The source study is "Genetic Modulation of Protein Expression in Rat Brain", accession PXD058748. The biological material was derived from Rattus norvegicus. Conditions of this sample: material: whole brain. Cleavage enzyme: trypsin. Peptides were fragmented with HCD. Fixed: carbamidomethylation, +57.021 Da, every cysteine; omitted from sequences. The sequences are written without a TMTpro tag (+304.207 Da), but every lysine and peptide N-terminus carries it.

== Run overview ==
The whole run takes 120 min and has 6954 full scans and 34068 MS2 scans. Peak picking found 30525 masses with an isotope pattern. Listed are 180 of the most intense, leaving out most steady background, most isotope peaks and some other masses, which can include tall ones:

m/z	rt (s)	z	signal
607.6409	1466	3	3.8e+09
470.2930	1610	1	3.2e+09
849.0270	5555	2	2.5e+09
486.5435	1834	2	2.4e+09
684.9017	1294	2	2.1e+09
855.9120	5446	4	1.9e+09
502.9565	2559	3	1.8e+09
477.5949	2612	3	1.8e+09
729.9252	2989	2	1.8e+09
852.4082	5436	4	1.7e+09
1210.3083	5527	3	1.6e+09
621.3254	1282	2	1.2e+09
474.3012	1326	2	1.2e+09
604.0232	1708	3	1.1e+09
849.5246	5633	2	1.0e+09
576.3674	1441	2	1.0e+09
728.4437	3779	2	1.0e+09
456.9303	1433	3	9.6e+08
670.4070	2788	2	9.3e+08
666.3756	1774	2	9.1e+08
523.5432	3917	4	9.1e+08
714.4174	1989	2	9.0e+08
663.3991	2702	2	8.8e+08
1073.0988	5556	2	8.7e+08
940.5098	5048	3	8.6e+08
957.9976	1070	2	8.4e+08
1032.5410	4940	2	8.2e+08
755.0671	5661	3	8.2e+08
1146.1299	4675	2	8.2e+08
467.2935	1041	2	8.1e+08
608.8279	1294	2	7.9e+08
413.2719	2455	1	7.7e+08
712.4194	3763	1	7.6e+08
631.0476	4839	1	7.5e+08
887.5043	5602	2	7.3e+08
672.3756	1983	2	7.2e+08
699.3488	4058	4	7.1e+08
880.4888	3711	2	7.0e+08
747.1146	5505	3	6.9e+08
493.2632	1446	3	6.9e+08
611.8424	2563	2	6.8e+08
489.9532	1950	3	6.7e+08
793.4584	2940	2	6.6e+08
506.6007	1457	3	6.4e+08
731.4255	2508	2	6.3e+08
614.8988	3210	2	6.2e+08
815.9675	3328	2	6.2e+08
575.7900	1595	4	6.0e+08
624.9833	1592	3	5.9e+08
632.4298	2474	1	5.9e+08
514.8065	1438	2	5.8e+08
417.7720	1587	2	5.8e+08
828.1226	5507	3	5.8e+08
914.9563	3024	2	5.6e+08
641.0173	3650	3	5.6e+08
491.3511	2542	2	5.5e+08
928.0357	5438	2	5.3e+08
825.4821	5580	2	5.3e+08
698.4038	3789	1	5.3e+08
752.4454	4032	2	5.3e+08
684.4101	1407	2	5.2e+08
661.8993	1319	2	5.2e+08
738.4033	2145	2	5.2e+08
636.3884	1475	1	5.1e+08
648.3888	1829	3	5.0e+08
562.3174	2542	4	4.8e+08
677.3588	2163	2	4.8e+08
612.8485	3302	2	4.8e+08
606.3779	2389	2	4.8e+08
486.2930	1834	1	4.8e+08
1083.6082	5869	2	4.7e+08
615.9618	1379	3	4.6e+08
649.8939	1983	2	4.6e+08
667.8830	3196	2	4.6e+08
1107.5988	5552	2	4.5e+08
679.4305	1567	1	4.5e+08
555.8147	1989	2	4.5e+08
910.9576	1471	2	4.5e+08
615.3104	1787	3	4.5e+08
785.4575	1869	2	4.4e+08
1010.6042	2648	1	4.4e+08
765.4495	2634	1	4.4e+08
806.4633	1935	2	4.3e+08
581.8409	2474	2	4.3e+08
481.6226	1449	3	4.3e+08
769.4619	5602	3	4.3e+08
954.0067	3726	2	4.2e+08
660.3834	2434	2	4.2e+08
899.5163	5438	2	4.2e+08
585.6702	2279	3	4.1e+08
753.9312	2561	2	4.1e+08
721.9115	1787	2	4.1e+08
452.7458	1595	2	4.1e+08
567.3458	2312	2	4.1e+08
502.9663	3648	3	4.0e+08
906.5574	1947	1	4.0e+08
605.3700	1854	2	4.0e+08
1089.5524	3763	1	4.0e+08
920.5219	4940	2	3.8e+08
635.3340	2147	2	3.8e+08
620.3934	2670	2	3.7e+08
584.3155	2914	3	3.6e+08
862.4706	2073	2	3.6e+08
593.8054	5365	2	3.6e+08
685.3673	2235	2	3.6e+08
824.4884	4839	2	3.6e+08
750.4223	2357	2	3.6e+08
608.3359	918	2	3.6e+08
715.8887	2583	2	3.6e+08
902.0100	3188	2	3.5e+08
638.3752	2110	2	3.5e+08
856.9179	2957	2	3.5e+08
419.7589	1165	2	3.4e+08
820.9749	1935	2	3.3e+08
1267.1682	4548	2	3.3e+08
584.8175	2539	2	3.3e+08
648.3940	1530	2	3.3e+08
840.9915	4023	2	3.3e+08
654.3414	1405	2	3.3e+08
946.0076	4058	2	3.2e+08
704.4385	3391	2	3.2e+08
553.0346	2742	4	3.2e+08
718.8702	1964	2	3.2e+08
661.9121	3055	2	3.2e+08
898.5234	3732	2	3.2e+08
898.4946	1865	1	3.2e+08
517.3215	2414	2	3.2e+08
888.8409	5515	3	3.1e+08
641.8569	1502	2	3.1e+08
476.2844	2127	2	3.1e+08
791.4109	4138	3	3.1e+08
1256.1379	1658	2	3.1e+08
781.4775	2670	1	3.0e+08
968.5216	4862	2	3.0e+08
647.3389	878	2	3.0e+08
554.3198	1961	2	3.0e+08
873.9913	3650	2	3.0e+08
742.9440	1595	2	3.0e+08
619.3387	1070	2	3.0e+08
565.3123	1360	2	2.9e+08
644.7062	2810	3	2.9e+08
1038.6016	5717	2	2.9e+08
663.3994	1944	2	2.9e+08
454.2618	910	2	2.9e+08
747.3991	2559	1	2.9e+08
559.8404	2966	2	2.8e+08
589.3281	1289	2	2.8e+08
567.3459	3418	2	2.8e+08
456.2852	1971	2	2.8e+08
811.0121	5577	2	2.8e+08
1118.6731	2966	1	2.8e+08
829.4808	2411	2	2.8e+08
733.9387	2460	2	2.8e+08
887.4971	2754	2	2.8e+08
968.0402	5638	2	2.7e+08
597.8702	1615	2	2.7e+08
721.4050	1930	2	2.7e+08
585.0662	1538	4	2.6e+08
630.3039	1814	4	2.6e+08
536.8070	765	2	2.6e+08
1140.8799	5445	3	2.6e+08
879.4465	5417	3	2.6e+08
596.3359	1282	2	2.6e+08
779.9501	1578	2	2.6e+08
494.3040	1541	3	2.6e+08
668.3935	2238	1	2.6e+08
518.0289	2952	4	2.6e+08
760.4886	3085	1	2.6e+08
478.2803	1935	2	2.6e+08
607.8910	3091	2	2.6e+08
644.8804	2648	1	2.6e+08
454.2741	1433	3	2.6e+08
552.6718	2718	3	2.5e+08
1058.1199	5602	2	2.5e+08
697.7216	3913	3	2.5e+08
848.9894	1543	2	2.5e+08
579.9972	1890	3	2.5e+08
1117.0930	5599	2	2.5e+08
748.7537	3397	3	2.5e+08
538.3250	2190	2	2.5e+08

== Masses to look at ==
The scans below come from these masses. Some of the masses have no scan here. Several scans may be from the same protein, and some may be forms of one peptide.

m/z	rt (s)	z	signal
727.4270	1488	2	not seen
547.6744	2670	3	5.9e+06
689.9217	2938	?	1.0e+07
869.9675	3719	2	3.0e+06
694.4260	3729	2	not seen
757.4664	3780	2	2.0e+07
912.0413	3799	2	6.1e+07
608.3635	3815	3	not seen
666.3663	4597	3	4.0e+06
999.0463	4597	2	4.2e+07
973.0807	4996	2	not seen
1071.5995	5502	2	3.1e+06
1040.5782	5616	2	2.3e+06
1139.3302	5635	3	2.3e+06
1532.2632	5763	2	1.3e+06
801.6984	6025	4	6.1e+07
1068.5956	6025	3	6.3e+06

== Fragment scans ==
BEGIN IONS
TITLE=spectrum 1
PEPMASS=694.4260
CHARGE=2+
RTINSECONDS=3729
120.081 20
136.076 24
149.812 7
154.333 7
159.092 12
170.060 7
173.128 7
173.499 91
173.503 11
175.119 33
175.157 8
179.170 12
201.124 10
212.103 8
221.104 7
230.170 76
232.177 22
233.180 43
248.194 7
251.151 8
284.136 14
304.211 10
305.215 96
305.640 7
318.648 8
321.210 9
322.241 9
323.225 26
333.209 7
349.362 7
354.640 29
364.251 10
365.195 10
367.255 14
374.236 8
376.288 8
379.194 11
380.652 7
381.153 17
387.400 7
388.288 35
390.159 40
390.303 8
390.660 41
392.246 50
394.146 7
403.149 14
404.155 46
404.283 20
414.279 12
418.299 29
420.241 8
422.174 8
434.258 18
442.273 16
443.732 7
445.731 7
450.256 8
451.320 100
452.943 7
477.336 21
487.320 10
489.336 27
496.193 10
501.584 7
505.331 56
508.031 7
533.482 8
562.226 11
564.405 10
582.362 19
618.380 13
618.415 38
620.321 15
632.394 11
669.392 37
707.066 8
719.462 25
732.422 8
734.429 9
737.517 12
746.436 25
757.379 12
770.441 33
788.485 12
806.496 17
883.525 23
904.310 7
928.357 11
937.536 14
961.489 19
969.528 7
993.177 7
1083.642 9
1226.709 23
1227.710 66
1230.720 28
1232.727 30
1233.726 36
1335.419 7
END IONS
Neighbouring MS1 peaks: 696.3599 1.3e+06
Possible sequences:
1. SILTSMK [very strong]
Protein: tryptophan--tRNA ligase (Wars2, F1M8H2)
Matched peaks: 451.320 [y1], 305.215 [intact tag], 505.331 [b2], 392.246 [b1], 618.415 [b3], 669.392 [y3], 770.441 [y4], 719.462 [b4], 883.525 [y5], 477.336 [a2], 582.362 [y2], 806.496 [b5], 937.536 [b6], 788.485 [b5-H2O], 364.251 [a1], 487.320 [b2-H2O]

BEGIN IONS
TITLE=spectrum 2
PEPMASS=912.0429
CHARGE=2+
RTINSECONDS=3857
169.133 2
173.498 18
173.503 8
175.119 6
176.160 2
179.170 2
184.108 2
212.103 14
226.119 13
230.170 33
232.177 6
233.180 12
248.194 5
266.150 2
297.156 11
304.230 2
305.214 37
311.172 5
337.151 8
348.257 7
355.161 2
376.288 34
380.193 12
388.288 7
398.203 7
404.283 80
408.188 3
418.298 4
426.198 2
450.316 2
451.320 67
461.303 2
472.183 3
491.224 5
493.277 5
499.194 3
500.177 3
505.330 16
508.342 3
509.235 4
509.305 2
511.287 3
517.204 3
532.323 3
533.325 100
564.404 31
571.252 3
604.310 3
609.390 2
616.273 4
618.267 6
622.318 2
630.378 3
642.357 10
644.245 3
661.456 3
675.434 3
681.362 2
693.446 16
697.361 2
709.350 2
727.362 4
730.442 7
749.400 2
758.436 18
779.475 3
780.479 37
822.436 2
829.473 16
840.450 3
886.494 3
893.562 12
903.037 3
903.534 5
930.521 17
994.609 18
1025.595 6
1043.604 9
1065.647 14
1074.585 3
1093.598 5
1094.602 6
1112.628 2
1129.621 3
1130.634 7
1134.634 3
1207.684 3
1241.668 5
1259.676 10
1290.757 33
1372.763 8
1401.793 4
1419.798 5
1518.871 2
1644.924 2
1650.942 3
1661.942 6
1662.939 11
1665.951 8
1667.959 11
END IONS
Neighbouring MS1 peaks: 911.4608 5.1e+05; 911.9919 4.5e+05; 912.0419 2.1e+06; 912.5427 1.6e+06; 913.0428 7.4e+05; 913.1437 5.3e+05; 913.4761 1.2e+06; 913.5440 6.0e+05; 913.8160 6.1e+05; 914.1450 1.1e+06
Possible sequences:
1. VEPQATISEIK [very strong]
Protein: Very-long-chain enoyl-CoA reductase (Tecr, Q64232)
Matched peaks: 533.325 [b2], 404.283 [b1], 451.320 [y1], 780.479 [y4], 305.214 [intact tag], 376.288 [a1], 1290.757 [y9], 564.404 [y2], 758.436 [b4], 994.609 [y6], 930.521 [b6], 505.330 [a2], 829.473 [b5], 693.446 [y3], 1065.647 [y7], 226.119 [PQ internal], 893.562 [y5], 297.156 [PQA internal], 1259.676 [b9], 1043.604 [b7], 337.151 [EPQ-H2O internal], 1372.763 [b10], 1130.634 [b8], 398.203 [PQAT internal], 730.442 [a4], 1025.595 [b7-H2O], 1241.668 [b9-H2O], 903.534 [parent-NH3^2], 1419.798 [y10], 1401.793 [y10-H2O], 511.287 [PQATI internal], 675.434 [y3-H2O], 903.037 [parent-H2O^2], 630.378 [b3], 1112.628 [b8-H2O], 426.198 [EPQA internal], 355.161 [EPQ internal]

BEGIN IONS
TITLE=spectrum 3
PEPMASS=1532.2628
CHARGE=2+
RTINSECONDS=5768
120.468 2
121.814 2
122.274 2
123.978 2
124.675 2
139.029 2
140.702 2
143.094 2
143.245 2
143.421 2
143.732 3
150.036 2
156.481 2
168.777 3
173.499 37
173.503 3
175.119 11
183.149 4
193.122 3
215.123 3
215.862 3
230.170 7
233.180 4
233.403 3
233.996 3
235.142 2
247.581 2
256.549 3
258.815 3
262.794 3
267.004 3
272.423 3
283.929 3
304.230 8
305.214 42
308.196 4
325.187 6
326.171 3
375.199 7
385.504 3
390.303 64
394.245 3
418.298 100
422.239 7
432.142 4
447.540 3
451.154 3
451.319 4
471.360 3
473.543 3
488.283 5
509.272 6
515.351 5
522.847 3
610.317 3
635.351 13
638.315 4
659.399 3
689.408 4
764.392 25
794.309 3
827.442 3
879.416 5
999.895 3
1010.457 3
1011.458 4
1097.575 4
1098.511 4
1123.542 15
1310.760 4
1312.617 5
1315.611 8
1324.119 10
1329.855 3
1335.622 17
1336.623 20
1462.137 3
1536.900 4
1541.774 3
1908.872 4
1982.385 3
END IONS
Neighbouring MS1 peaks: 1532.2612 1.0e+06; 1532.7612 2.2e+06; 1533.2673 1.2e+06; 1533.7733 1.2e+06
Possible sequences:
1. LPPLNSETGGSSANVPDLMDEFIAER [strong]
Protein: Ral GTPase-activating protein subunit alpha-1 (Ralgapa1, O55007)
Matched peaks: 418.298 [b1], 390.303 [a1], 305.214 [intact tag], 764.392 [y6], 1336.623 [y11+i], 1335.622 [y11], 1123.542 [y9], 635.351 [y5], 175.119 [y1], 375.199 [y3], 422.239 [PPLN internal], 325.187 [PLN internal], 509.272 [PPLNS internal], 488.283 [y4], 515.351 [b2], 879.416 [y7], 638.315 [PPLNSE internal], 308.196 [PPL internal], 326.171 [PDL internal], 1010.457 [y8]

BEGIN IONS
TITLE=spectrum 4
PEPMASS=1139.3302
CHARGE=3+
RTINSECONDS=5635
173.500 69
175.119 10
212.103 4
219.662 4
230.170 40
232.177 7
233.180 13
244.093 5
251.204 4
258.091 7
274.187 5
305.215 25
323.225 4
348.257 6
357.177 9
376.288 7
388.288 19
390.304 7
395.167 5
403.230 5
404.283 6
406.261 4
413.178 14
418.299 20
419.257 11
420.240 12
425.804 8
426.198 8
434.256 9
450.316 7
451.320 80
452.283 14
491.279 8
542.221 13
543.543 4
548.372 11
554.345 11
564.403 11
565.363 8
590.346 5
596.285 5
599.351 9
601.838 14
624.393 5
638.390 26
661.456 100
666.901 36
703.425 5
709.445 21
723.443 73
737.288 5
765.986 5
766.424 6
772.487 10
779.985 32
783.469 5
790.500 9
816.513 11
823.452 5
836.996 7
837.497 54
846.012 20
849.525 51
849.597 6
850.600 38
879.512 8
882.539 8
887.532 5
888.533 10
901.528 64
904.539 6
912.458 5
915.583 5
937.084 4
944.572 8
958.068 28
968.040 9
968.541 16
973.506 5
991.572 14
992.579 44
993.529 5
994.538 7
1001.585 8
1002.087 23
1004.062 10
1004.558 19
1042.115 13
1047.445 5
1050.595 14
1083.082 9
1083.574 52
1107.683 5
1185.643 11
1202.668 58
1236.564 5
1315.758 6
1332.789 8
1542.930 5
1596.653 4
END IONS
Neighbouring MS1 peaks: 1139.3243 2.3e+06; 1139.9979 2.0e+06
Possible sequences:
1. LKPCPAGIIDQLSVIPNSNEPLK [very strong]
Protein: WD repeat-containing protein 7 (Wdr7, Q9ERH3)
Matched peaks: 661.456 [y3], 451.320 [y1], 723.443 [b8^2], 901.528 [b11^2], 1202.668 [y8], 837.497 [b10^2], 992.579 [b13-H2O^2], 850.600 [b2], 666.901 [b7^2], 779.985 [b9^2], 958.068 [b12^2], 638.390 [b6^2], 305.215 [intact tag], 418.299 [b1], 991.572 [y6], 452.283 [PAGII internal], 601.838 [y8^2], 413.178 [PNSN internal], 1042.115 [b14-H2O^2], 542.221 [PNSNE internal], 1185.643 [y8-NH3], 554.345 [b4^2], 564.403 [y2], 772.487 [y4-H2O], 357.177 [IDQ internal], 790.500 [y4], 1001.585 [b13^2], 425.804 [b2^2], 1332.789 [b7], 258.091 [PC internal], 390.304 [a1], 904.539 [y5], 1315.758 [y9], 596.285 [PCPAGI internal], 1107.683 [b4], 244.093 [DQ internal], 212.103 [PN internal]

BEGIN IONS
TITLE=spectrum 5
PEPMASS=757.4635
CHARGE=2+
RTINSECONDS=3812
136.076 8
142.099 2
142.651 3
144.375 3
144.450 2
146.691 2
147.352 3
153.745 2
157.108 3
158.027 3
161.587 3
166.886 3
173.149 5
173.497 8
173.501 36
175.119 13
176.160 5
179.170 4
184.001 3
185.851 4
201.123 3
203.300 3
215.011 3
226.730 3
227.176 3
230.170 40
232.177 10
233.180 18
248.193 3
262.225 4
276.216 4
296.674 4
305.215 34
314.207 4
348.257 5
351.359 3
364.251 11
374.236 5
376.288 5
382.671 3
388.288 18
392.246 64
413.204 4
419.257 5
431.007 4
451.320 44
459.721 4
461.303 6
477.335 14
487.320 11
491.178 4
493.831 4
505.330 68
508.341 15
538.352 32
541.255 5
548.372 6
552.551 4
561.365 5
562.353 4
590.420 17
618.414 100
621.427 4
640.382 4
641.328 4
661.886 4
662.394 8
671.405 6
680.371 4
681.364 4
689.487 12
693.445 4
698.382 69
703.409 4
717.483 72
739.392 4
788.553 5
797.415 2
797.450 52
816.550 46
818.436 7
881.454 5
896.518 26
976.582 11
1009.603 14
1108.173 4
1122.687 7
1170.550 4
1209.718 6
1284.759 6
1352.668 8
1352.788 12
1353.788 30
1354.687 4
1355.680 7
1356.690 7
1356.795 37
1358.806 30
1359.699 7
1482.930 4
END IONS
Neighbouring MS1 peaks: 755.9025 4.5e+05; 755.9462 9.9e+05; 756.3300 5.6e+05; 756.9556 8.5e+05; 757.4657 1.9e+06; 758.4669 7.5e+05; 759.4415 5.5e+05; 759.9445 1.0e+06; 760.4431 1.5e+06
Possible sequences:
1. SLLVVCSK [very strong]
Protein: WD repeat-containing protein 7 (Wdr7, Q9ERH3)
Matched peaks: 618.414 [b3], 717.483 [b4], 698.382 [y3], 505.330 [b2], 392.246 [b1], 797.450 [y4], 816.550 [b5], 451.320 [y1], 305.215 [intact tag], 538.352 [y2], 896.518 [y5], 590.420 [a3], 477.335 [a2], 1009.603 [y6], 689.487 [a4], 976.582 [b6], 487.320 [b2-H2O], 364.251 [a1], 1122.687 [y7], 788.553 [a5], 680.371 [y3-H2O], 227.176 [LL internal]

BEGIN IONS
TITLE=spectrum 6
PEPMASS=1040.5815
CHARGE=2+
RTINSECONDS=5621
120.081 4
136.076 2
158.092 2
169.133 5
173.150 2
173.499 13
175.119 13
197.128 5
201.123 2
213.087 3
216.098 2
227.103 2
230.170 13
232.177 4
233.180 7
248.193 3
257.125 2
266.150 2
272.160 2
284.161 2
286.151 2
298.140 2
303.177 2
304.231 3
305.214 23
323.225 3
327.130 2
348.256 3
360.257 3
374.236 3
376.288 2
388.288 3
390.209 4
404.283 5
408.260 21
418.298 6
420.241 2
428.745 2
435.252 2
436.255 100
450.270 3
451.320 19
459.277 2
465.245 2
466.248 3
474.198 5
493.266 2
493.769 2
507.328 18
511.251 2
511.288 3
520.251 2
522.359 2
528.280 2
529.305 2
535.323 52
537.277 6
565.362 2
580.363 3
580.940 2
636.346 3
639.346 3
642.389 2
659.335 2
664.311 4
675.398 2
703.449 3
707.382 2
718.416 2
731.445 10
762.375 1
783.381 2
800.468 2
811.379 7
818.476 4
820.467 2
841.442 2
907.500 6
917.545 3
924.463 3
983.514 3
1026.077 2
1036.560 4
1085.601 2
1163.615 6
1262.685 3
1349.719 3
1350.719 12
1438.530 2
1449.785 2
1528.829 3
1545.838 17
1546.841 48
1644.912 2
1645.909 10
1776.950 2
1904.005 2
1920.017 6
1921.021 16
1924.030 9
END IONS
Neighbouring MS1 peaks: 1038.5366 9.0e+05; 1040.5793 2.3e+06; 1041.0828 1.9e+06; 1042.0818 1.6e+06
Possible sequences:
1. MVPVSVQQSLAVFSQR [very strong]
Protein: Programmed cell death 6-interacting protein (Pdcd6ip, Q9QZA2)
Matched peaks: 436.255 [b1], 535.323 [b2], 305.214 [intact tag], 408.260 [a1], 507.328 [a2], 1545.838 [y14], 175.119 [y1], 731.445 [b4], 1163.615 [y10], 537.277 [y4], 907.500 [y8], 197.128 [VP internal], 169.133 [VP-CO internal], 120.081 [imm(F)], 390.209 [y3], 818.476 [b5], 639.346 [PVSVQQ internal], 1349.719 [y12], 636.346 [y5], 703.449 [a4], 917.545 [b6], 511.288 [PVSVQ internal], 1262.685 [y11], 820.467 [y7], 707.382 [y6], 158.092 [y1-NH3], 266.150 [PVS-H2O internal], 257.125 [QQ internal], 303.177 [y2], 1644.912 [y15], 800.468 [b5-H2O], 284.161 [PVS internal], 216.098 [QS internal], 286.151 [y2-NH3], 520.251 [y4-NH3], 201.123 [SL internal], 272.160 [SLA internal]

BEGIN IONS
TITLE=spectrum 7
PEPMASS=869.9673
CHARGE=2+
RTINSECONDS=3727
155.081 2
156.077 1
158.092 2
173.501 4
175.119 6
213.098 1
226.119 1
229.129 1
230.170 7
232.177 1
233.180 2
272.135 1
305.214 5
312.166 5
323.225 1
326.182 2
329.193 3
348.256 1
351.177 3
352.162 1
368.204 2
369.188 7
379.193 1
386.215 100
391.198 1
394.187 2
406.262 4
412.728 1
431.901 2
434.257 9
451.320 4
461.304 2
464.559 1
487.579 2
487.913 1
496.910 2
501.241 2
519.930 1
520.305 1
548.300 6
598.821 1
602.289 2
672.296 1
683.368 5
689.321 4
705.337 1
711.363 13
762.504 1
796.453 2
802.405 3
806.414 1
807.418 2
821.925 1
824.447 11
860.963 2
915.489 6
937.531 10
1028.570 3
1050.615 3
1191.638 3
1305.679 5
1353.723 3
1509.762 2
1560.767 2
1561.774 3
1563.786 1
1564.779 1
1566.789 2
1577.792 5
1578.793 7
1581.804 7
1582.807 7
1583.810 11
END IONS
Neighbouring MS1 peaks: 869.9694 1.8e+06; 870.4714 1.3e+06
Possible sequences:
1. ENYILLSTDGPGR [very strong]
Protein: 5-phosphohydroxy-L-lysine phospho-lyase (Phykpl, A0A8J8XD81)
Matched peaks: 386.215 [y4], 711.363 [b3], 824.447 [b4], 937.531 [b5], 434.257 [b1], 369.188 [y4-NH3], 175.119 [y1], 915.489 [y9], 548.300 [b2], 1305.679 [y12], 683.368 [a3], 305.214 [intact tag], 312.166 [y3-NH3], 689.321 [y7], 406.262 [a1], 1050.615 [b6], 1353.723 [b9], 329.193 [y3], 802.405 [y8], 1028.570 [y10], 1191.638 [y11], 796.453 [a4], 368.204 [y4-H2O], 860.963 [parent-H2O^2], 501.241 [y5], 158.092 [y1-NH3], 155.081 [GP internal], 602.289 [y6], 807.418 [b4-NH3], 520.305 [a2], 672.296 [y7-NH3], 391.198 [NYI internal]

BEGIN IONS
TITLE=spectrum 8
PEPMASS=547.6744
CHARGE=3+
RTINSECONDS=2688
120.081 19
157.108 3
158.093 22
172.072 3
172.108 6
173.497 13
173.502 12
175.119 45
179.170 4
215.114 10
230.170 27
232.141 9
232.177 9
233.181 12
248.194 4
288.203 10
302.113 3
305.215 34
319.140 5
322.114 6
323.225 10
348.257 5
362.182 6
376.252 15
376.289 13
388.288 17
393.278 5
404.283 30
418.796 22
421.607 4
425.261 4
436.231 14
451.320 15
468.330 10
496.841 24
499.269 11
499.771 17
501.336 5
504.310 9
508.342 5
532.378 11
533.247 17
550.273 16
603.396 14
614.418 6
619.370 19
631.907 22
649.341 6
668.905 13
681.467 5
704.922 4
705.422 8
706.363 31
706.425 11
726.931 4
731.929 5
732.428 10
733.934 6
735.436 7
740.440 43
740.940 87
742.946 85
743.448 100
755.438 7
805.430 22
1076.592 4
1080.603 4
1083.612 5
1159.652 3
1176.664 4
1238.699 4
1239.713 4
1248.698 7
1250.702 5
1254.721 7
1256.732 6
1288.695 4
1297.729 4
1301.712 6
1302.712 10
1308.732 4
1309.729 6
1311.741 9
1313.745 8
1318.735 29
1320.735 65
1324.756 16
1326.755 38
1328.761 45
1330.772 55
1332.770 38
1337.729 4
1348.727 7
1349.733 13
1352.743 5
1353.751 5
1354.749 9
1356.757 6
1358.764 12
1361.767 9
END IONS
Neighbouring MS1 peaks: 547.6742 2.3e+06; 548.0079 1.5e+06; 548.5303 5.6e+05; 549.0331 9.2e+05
Possible sequences:
1. VKVGVNGFGR [very strong]
Protein: Glyceraldehyde-3-phosphate dehydrogenase (Gapdh, P04797)
Matched peaks: 175.119 [y1], 305.215 [intact tag], 706.363 [y7], 404.283 [b1], 496.841 [b4^2], 805.430 [y8], 158.093 [y1-NH3], 631.907 [b7^2], 418.796 [b2^2], 120.081 [imm(F)], 619.370 [y9^2], 533.247 [y5-NH3], 550.273 [y5], 603.396 [b6^2], 436.231 [y4], 376.289 [a1], 468.330 [b3^2], 215.114 [y2-NH3], 232.141 [y2], 362.182 [y3-NH3], 649.341 [y6], 319.140 [NGF internal], 157.108 [y1-H2O]

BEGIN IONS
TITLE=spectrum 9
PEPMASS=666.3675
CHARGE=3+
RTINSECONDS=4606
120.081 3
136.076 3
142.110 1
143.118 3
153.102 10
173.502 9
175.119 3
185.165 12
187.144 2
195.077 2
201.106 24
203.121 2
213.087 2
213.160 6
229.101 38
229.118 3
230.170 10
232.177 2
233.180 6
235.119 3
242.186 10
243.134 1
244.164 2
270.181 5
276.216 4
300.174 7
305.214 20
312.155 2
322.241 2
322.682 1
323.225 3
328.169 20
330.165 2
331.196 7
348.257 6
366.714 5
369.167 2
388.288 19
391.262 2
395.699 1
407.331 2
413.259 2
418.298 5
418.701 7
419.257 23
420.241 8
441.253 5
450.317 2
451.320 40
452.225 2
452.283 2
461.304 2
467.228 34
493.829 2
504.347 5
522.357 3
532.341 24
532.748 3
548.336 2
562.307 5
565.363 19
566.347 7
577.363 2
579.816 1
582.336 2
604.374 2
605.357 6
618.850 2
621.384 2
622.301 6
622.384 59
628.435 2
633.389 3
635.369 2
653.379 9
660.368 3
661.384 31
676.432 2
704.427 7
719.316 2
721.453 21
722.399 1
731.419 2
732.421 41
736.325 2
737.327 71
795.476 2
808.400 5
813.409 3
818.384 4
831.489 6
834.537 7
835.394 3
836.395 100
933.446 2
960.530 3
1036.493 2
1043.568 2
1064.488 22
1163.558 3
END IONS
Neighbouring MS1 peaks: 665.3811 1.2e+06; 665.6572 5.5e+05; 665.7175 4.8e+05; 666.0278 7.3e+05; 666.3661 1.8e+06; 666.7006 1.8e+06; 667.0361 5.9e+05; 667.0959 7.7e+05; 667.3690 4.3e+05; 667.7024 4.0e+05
Possible sequences:
1. DSDDVPMVLVGNK [very strong]
Protein: GTPase HRas (Hras, P20171) (or a close relative)
Matched peaks: 836.395 [b5], 737.327 [b4], 622.384 [y3], 451.320 [y1], 229.101 [PM internal], 201.106 [PM-CO internal], 1064.488 [b7], 721.453 [y4], 328.169 [VPM internal], 305.214 [intact tag], 565.363 [y2], 185.165 [VL-CO internal], 420.241 [b1], 834.537 [y5], 704.427 [y4-NH3], 605.357 [y3-NH3], 622.301 [b3], 213.160 [VL internal], 808.400 [a5], 441.253 [PMVL internal], 270.181 [LVG internal], 818.384 [b5-H2O], 1163.558 [b8], 660.368 [parent-H2O^3], 1036.493 [a7], 933.446 [b6], 548.336 [y2-NH3], 604.374 [y3-H2O], 312.155 [DVP internal], 719.316 [b4-H2O]

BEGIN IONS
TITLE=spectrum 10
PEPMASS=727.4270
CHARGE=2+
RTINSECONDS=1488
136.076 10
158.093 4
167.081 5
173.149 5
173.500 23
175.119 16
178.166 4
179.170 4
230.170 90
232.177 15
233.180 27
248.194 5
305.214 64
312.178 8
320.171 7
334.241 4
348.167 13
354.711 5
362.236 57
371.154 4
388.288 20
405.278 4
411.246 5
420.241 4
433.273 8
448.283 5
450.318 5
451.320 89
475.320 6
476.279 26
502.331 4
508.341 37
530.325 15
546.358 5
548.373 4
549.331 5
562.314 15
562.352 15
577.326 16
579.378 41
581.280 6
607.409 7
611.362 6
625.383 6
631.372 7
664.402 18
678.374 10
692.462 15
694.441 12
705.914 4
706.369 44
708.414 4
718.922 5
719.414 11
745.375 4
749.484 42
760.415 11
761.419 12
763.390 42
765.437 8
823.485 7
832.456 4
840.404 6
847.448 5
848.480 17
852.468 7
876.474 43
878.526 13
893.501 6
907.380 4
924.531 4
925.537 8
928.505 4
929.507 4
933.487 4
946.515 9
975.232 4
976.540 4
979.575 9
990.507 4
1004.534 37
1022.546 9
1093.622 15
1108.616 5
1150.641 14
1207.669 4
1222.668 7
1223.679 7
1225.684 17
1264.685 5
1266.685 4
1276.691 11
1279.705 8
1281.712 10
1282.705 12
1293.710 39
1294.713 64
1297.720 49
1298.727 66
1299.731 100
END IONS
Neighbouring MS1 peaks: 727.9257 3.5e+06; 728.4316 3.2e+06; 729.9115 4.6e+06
Possible sequences:
1. GPATESVGK [very strong]
Protein: WD repeat-containing protein 7 (Wdr7, Q9ERH3)
Matched peaks: 451.320 [y1], 305.214 [intact tag], 362.236 [b1], 508.341 [y2], 530.325 [b3], 694.441 [y4], 760.415 [b5], 946.515 [b7], 631.372 [b4], 607.409 [y3], 823.485 [y5], 847.448 [b6], 718.922 [parent-NH3^2], 924.531 [y6], 334.241 [a1], 502.331 [a3], 928.505 [b7-H2O]
Apparently also in the isolation window: GNTEGLQK [z=2] - 476.279 [b2], 577.326 [b3], 579.378 [y2], 692.462 [y3], 706.369 [b4], 749.484 [y4], 763.390 [b5], 876.474 [b6], 878.526 [y5], 979.575 [y6], 1004.534 [b7], 1093.622 [y7]

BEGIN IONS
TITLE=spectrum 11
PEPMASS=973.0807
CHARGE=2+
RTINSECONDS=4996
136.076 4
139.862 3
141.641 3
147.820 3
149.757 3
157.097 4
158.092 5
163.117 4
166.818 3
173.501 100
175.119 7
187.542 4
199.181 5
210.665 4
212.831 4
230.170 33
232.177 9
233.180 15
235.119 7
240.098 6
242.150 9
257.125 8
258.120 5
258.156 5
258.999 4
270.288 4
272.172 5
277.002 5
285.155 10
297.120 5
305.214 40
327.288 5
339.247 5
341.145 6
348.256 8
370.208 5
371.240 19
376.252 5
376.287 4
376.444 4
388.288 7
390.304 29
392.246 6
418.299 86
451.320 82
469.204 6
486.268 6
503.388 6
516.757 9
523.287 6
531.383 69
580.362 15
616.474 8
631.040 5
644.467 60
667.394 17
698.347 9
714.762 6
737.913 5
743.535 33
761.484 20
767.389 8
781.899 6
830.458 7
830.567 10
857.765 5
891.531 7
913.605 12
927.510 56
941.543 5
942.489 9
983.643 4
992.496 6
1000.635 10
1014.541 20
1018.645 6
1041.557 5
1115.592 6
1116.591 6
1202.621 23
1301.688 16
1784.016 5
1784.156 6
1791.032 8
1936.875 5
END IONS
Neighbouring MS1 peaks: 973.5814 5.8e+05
Possible sequences:
1. LLIVSTSPYSEK [very strong]
Protein: RuvB-like helicase (Ruvbl2, A0A8I6AAZ0)
Matched peaks: 418.299 [b1], 451.320 [y1], 531.383 [b2], 644.467 [b3], 927.510 [y5], 305.214 [intact tag], 743.535 [b4], 390.304 [a1], 1202.621 [y8], 1014.541 [y6], 667.394 [y3], 1301.688 [y9], 580.362 [y2], 913.605 [b6-H2O], 830.567 [b5], 1000.635 [b7-H2O], 616.474 [a3], 830.458 [y4], 1018.645 [b7], 503.388 [a2], 1116.591 [y7+i], 1115.592 [y7], 136.076 [imm(Y)]

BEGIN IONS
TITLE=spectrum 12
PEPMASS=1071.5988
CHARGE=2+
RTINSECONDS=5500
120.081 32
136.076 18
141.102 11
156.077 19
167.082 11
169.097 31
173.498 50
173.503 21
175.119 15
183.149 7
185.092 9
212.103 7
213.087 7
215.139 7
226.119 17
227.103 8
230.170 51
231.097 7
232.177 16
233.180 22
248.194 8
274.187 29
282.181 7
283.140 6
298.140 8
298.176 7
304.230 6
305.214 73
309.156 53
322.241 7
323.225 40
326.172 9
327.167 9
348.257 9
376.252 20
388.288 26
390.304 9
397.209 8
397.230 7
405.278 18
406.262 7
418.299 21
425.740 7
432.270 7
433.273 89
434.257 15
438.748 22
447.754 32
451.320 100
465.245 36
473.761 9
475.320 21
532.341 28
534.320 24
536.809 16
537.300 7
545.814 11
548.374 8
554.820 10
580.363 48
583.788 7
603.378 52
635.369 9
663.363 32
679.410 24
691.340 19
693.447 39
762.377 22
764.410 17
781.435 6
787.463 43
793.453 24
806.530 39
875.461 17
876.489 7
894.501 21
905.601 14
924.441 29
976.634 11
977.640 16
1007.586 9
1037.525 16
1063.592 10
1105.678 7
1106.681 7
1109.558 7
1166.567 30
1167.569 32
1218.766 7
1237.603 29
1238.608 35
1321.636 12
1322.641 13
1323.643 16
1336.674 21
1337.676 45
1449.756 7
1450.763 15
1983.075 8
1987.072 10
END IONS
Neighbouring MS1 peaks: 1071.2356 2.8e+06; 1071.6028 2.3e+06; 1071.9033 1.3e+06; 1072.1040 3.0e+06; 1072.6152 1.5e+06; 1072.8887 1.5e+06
Possible sequences:
1. QTETCLEAVLLEK [very strong]
Protein: Proteasome assembly chaperone 1 (Psmg1, A0A8I6A4K6)
Matched peaks: 451.320 [y1], 433.273 [b1], 305.214 [intact tag], 580.363 [y2], 693.447 [y3], 806.530 [y4], 1238.608 [b8+i], 663.363 [b3], 1167.569 [b7+i], 1166.567 [b7], 1237.603 [b8], 924.441 [b5], 534.320 [b2], 1336.674 [b9], 405.278 [a1], 764.410 [b4], 1037.525 [b6], 905.601 [y5], 976.634 [y6], 635.369 [a3], 1449.756 [b10], 1218.766 [y8], 1106.681 [y7+i], 1105.678 [y7]

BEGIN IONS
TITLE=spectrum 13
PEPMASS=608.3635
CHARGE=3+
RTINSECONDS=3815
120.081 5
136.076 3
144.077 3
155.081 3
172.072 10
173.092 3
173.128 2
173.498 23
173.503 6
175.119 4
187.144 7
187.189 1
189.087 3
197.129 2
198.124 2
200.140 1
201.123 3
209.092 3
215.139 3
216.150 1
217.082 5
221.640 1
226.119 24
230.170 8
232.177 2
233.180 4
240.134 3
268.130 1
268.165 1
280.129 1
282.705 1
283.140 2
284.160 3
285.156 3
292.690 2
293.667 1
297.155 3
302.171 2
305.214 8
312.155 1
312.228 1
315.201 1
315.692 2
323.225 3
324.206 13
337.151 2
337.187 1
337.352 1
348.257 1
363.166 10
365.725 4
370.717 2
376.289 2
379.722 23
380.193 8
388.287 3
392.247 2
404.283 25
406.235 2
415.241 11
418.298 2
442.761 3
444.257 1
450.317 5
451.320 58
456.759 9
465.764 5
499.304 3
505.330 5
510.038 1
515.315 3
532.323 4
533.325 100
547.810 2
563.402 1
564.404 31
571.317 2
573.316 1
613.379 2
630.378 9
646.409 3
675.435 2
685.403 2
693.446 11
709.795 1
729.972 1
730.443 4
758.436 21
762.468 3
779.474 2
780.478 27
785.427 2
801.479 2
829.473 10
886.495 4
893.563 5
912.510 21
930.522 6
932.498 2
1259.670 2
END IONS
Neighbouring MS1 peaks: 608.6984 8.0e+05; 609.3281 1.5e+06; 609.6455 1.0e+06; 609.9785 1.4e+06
The same neutral mass as scan 2, in a different charge state. The peaks in common include scan 2's b5, b6, b9, y1, y2, y3, y4 and y5.
Possible sequences:
1. VEPQATISEIK [very strong]
Protein: Very-long-chain enoyl-CoA reductase (Tecr, Q64232)
Matched peaks: 533.325 [b2], 451.320 [y1], 564.404 [y2], 780.478 [y4], 404.283 [b1], 226.119 [PQ internal], 758.436 [b4], 912.510 [b6-H2O], 693.446 [y3], 829.473 [b5], 630.378 [b3], 305.214 [intact tag], 187.144 [TI-CO internal], 930.522 [b6], 893.563 [y5], 217.082 [SE internal], 505.330 [a2], 730.443 [a4], 515.315 [b2-H2O], 155.081 [AT-H2O internal], 189.087 [SE-CO internal], 201.123 [IS internal], 173.092 [AT internal], 215.139 [TI internal], 762.468 [y4-H2O], 284.160 [TIS-H2O internal], 297.155 [PQA internal], 376.289 [a1], 675.435 [y3-H2O], 801.479 [a5], 197.129 [TI-H2O internal], 173.128 [IS-CO internal], 302.171 [TIS internal], 1259.670 [b9], 198.124 [PQ-CO internal], 282.705 [y2^2]

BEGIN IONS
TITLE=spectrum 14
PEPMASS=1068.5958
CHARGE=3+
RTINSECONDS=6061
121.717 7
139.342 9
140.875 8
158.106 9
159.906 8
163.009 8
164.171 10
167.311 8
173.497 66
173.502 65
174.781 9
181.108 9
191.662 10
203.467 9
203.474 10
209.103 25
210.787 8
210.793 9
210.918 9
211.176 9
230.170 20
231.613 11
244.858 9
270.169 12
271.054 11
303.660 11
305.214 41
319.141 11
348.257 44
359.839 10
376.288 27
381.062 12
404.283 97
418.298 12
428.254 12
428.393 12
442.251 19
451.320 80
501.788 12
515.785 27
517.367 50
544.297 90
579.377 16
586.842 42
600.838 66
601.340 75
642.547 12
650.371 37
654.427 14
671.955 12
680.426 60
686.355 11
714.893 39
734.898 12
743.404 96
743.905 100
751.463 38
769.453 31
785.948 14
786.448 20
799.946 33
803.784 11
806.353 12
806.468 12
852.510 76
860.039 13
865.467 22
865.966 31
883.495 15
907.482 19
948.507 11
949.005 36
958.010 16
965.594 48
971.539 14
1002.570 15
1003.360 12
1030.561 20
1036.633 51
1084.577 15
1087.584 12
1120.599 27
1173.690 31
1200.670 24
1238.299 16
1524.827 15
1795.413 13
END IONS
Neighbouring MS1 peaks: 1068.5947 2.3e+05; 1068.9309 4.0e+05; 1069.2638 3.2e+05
Possible sequences:
1. VIHDNFGIVEGLMTTVHAITATQK [very strong]
Protein: Glyceraldehyde-3-phosphate dehydrogenase (Gapdh, P04797)
Matched peaks: 743.905 [b11^2+i], 404.283 [b1], 743.404 [b11^2], 544.297 [b7^2], 451.320 [y1], 852.510 [y5], 601.340 [b8^2+i], 600.838 [b8^2], 680.426 [y3], 1036.633 [y7], 517.367 [b2], 965.594 [y6], 305.214 [intact tag], 714.893 [b10^2], 751.463 [y4], 650.371 [b9^2], 799.946 [b12^2], 769.453 [b4], 1173.690 [y8], 865.966 [b13^2+i], 515.785 [b6^2], 376.288 [a1], 209.103 [HA internal], 1200.670 [b8], 865.467 [b13^2], 1030.561 [b6], 907.482 [b14-NH3^2], 442.251 [b5^2], 579.377 [y2], 958.010 [b15-NH3^2], 1002.570 [a6], 883.495 [b5], 1084.577 [b17^2], 654.427 [b3], 1087.584 [b7], 734.898 [b11-NH3^2], 319.141 [NFG internal], 181.108 [HA-CO internal]

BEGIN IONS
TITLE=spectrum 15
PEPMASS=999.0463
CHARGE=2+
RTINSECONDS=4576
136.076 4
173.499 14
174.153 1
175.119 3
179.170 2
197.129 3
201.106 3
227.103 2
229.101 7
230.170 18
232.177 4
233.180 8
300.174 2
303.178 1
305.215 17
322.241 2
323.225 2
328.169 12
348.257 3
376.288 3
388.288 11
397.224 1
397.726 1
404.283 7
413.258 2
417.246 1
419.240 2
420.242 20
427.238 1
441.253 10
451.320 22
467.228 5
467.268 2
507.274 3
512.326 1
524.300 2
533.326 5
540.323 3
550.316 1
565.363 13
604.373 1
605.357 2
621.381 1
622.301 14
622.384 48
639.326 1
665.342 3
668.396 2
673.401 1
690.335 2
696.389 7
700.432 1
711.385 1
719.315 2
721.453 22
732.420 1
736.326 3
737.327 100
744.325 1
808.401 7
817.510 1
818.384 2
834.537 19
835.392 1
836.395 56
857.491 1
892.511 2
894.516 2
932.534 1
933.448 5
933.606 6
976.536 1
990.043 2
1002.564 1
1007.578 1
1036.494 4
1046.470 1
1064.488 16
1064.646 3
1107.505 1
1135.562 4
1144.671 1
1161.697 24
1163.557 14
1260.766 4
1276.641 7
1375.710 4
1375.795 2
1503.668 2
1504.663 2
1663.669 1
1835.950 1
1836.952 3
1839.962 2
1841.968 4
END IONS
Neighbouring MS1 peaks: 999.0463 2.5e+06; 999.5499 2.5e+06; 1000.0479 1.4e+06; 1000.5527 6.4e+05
The same neutral mass as scan 9, at another charge and at about the same time. Shared peaks include that scan's b6, b7, b8, y1, y2, y3, y4 and y5.
Possible sequences:
1. DSDDVPMVLVGNK [very strong]
Protein: GTPase HRas (Hras, P20171) (or a close relative)
Matched peaks: 737.327 [b4], 836.395 [b5], 622.384 [y3], 1161.697 [y8], 451.320 [y1], 721.453 [y4], 420.242 [b1], 834.537 [y5], 305.215 [intact tag], 1064.488 [b7], 1163.557 [b8], 622.301 [b3], 565.363 [y2], 328.169 [VPM internal], 441.253 [PMVL internal], 808.401 [a5], 1276.641 [b9], 229.101 [PM internal], 933.606 [y6], 933.448 [b6], 1260.766 [y9], 1135.562 [a8], 1375.710 [b10], 1036.494 [a7], 507.274 [b2], 540.323 [PMVLV internal], 201.106 [PM-CO internal], 1064.646 [y7], 197.129 [VP internal], 818.384 [b5-H2O], 605.357 [y3-NH3], 719.315 [b4-H2O], 990.043 [parent-H2O^2], 1375.795 [y10], 1144.671 [y8-NH3], 427.238 [VPMV internal], 817.510 [y5-NH3], 1046.470 [b7-H2O], 604.373 [y3-H2O]

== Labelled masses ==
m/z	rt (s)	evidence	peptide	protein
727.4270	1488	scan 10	GPATESVGK	Wdr7
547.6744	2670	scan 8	VKVGVNGFGR	Gapdh
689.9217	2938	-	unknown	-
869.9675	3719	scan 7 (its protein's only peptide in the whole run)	ENYILLSTDGPGR	Phykpl (rests on one peptide)
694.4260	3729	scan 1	SILTSMK	Wars2
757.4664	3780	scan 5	SLLVVCSK	Wdr7
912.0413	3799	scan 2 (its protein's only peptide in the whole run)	VEPQATISEIK	Tecr (rests on one peptide)
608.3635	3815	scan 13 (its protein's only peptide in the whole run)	VEPQATISEIK	Tecr (rests on one peptide)
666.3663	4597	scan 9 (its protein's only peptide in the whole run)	DSDDVPMVLVGNK	Hras (or a close relative) (rests on one peptide)
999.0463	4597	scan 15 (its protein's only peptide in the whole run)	DSDDVPMVLVGNK	Hras (or a close relative) (rests on one peptide)
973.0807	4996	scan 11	LLIVSTSPYSEK	Ruvbl2
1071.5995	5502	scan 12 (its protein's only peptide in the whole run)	QTETCLEAVLLEK	Psmg1 (rests on one peptide)
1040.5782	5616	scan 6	MVPVSVQQSLAVFSQR	Pdcd6ip
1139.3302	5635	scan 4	LKPCPAGIIDQLSVIPNSNEPLK	Wdr7
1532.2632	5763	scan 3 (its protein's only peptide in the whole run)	LPPLNSETGGSSANVPDLMDEFIAER	Ralgapa1 (rests on one peptide)
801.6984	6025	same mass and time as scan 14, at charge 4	VIHDNFGIVEGLMTTVHAITATQK	Gapdh
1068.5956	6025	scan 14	VIHDNFGIVEGLMTTVHAITATQK	Gapdh

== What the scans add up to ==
- Scans 4, 5 and 10: 3 peptides of WD repeat-containing protein 7 (Wdr7, Q9ERH3). These scans cover residues 229-236, 386-408 and 869-877 of its 1488 residues.
- Scans 8 and 14: 2 peptides of Glyceraldehyde-3-phosphate dehydrogenase (Gapdh, P04797). These scans cover residues 2-11 and 161-184 of its 333 residues.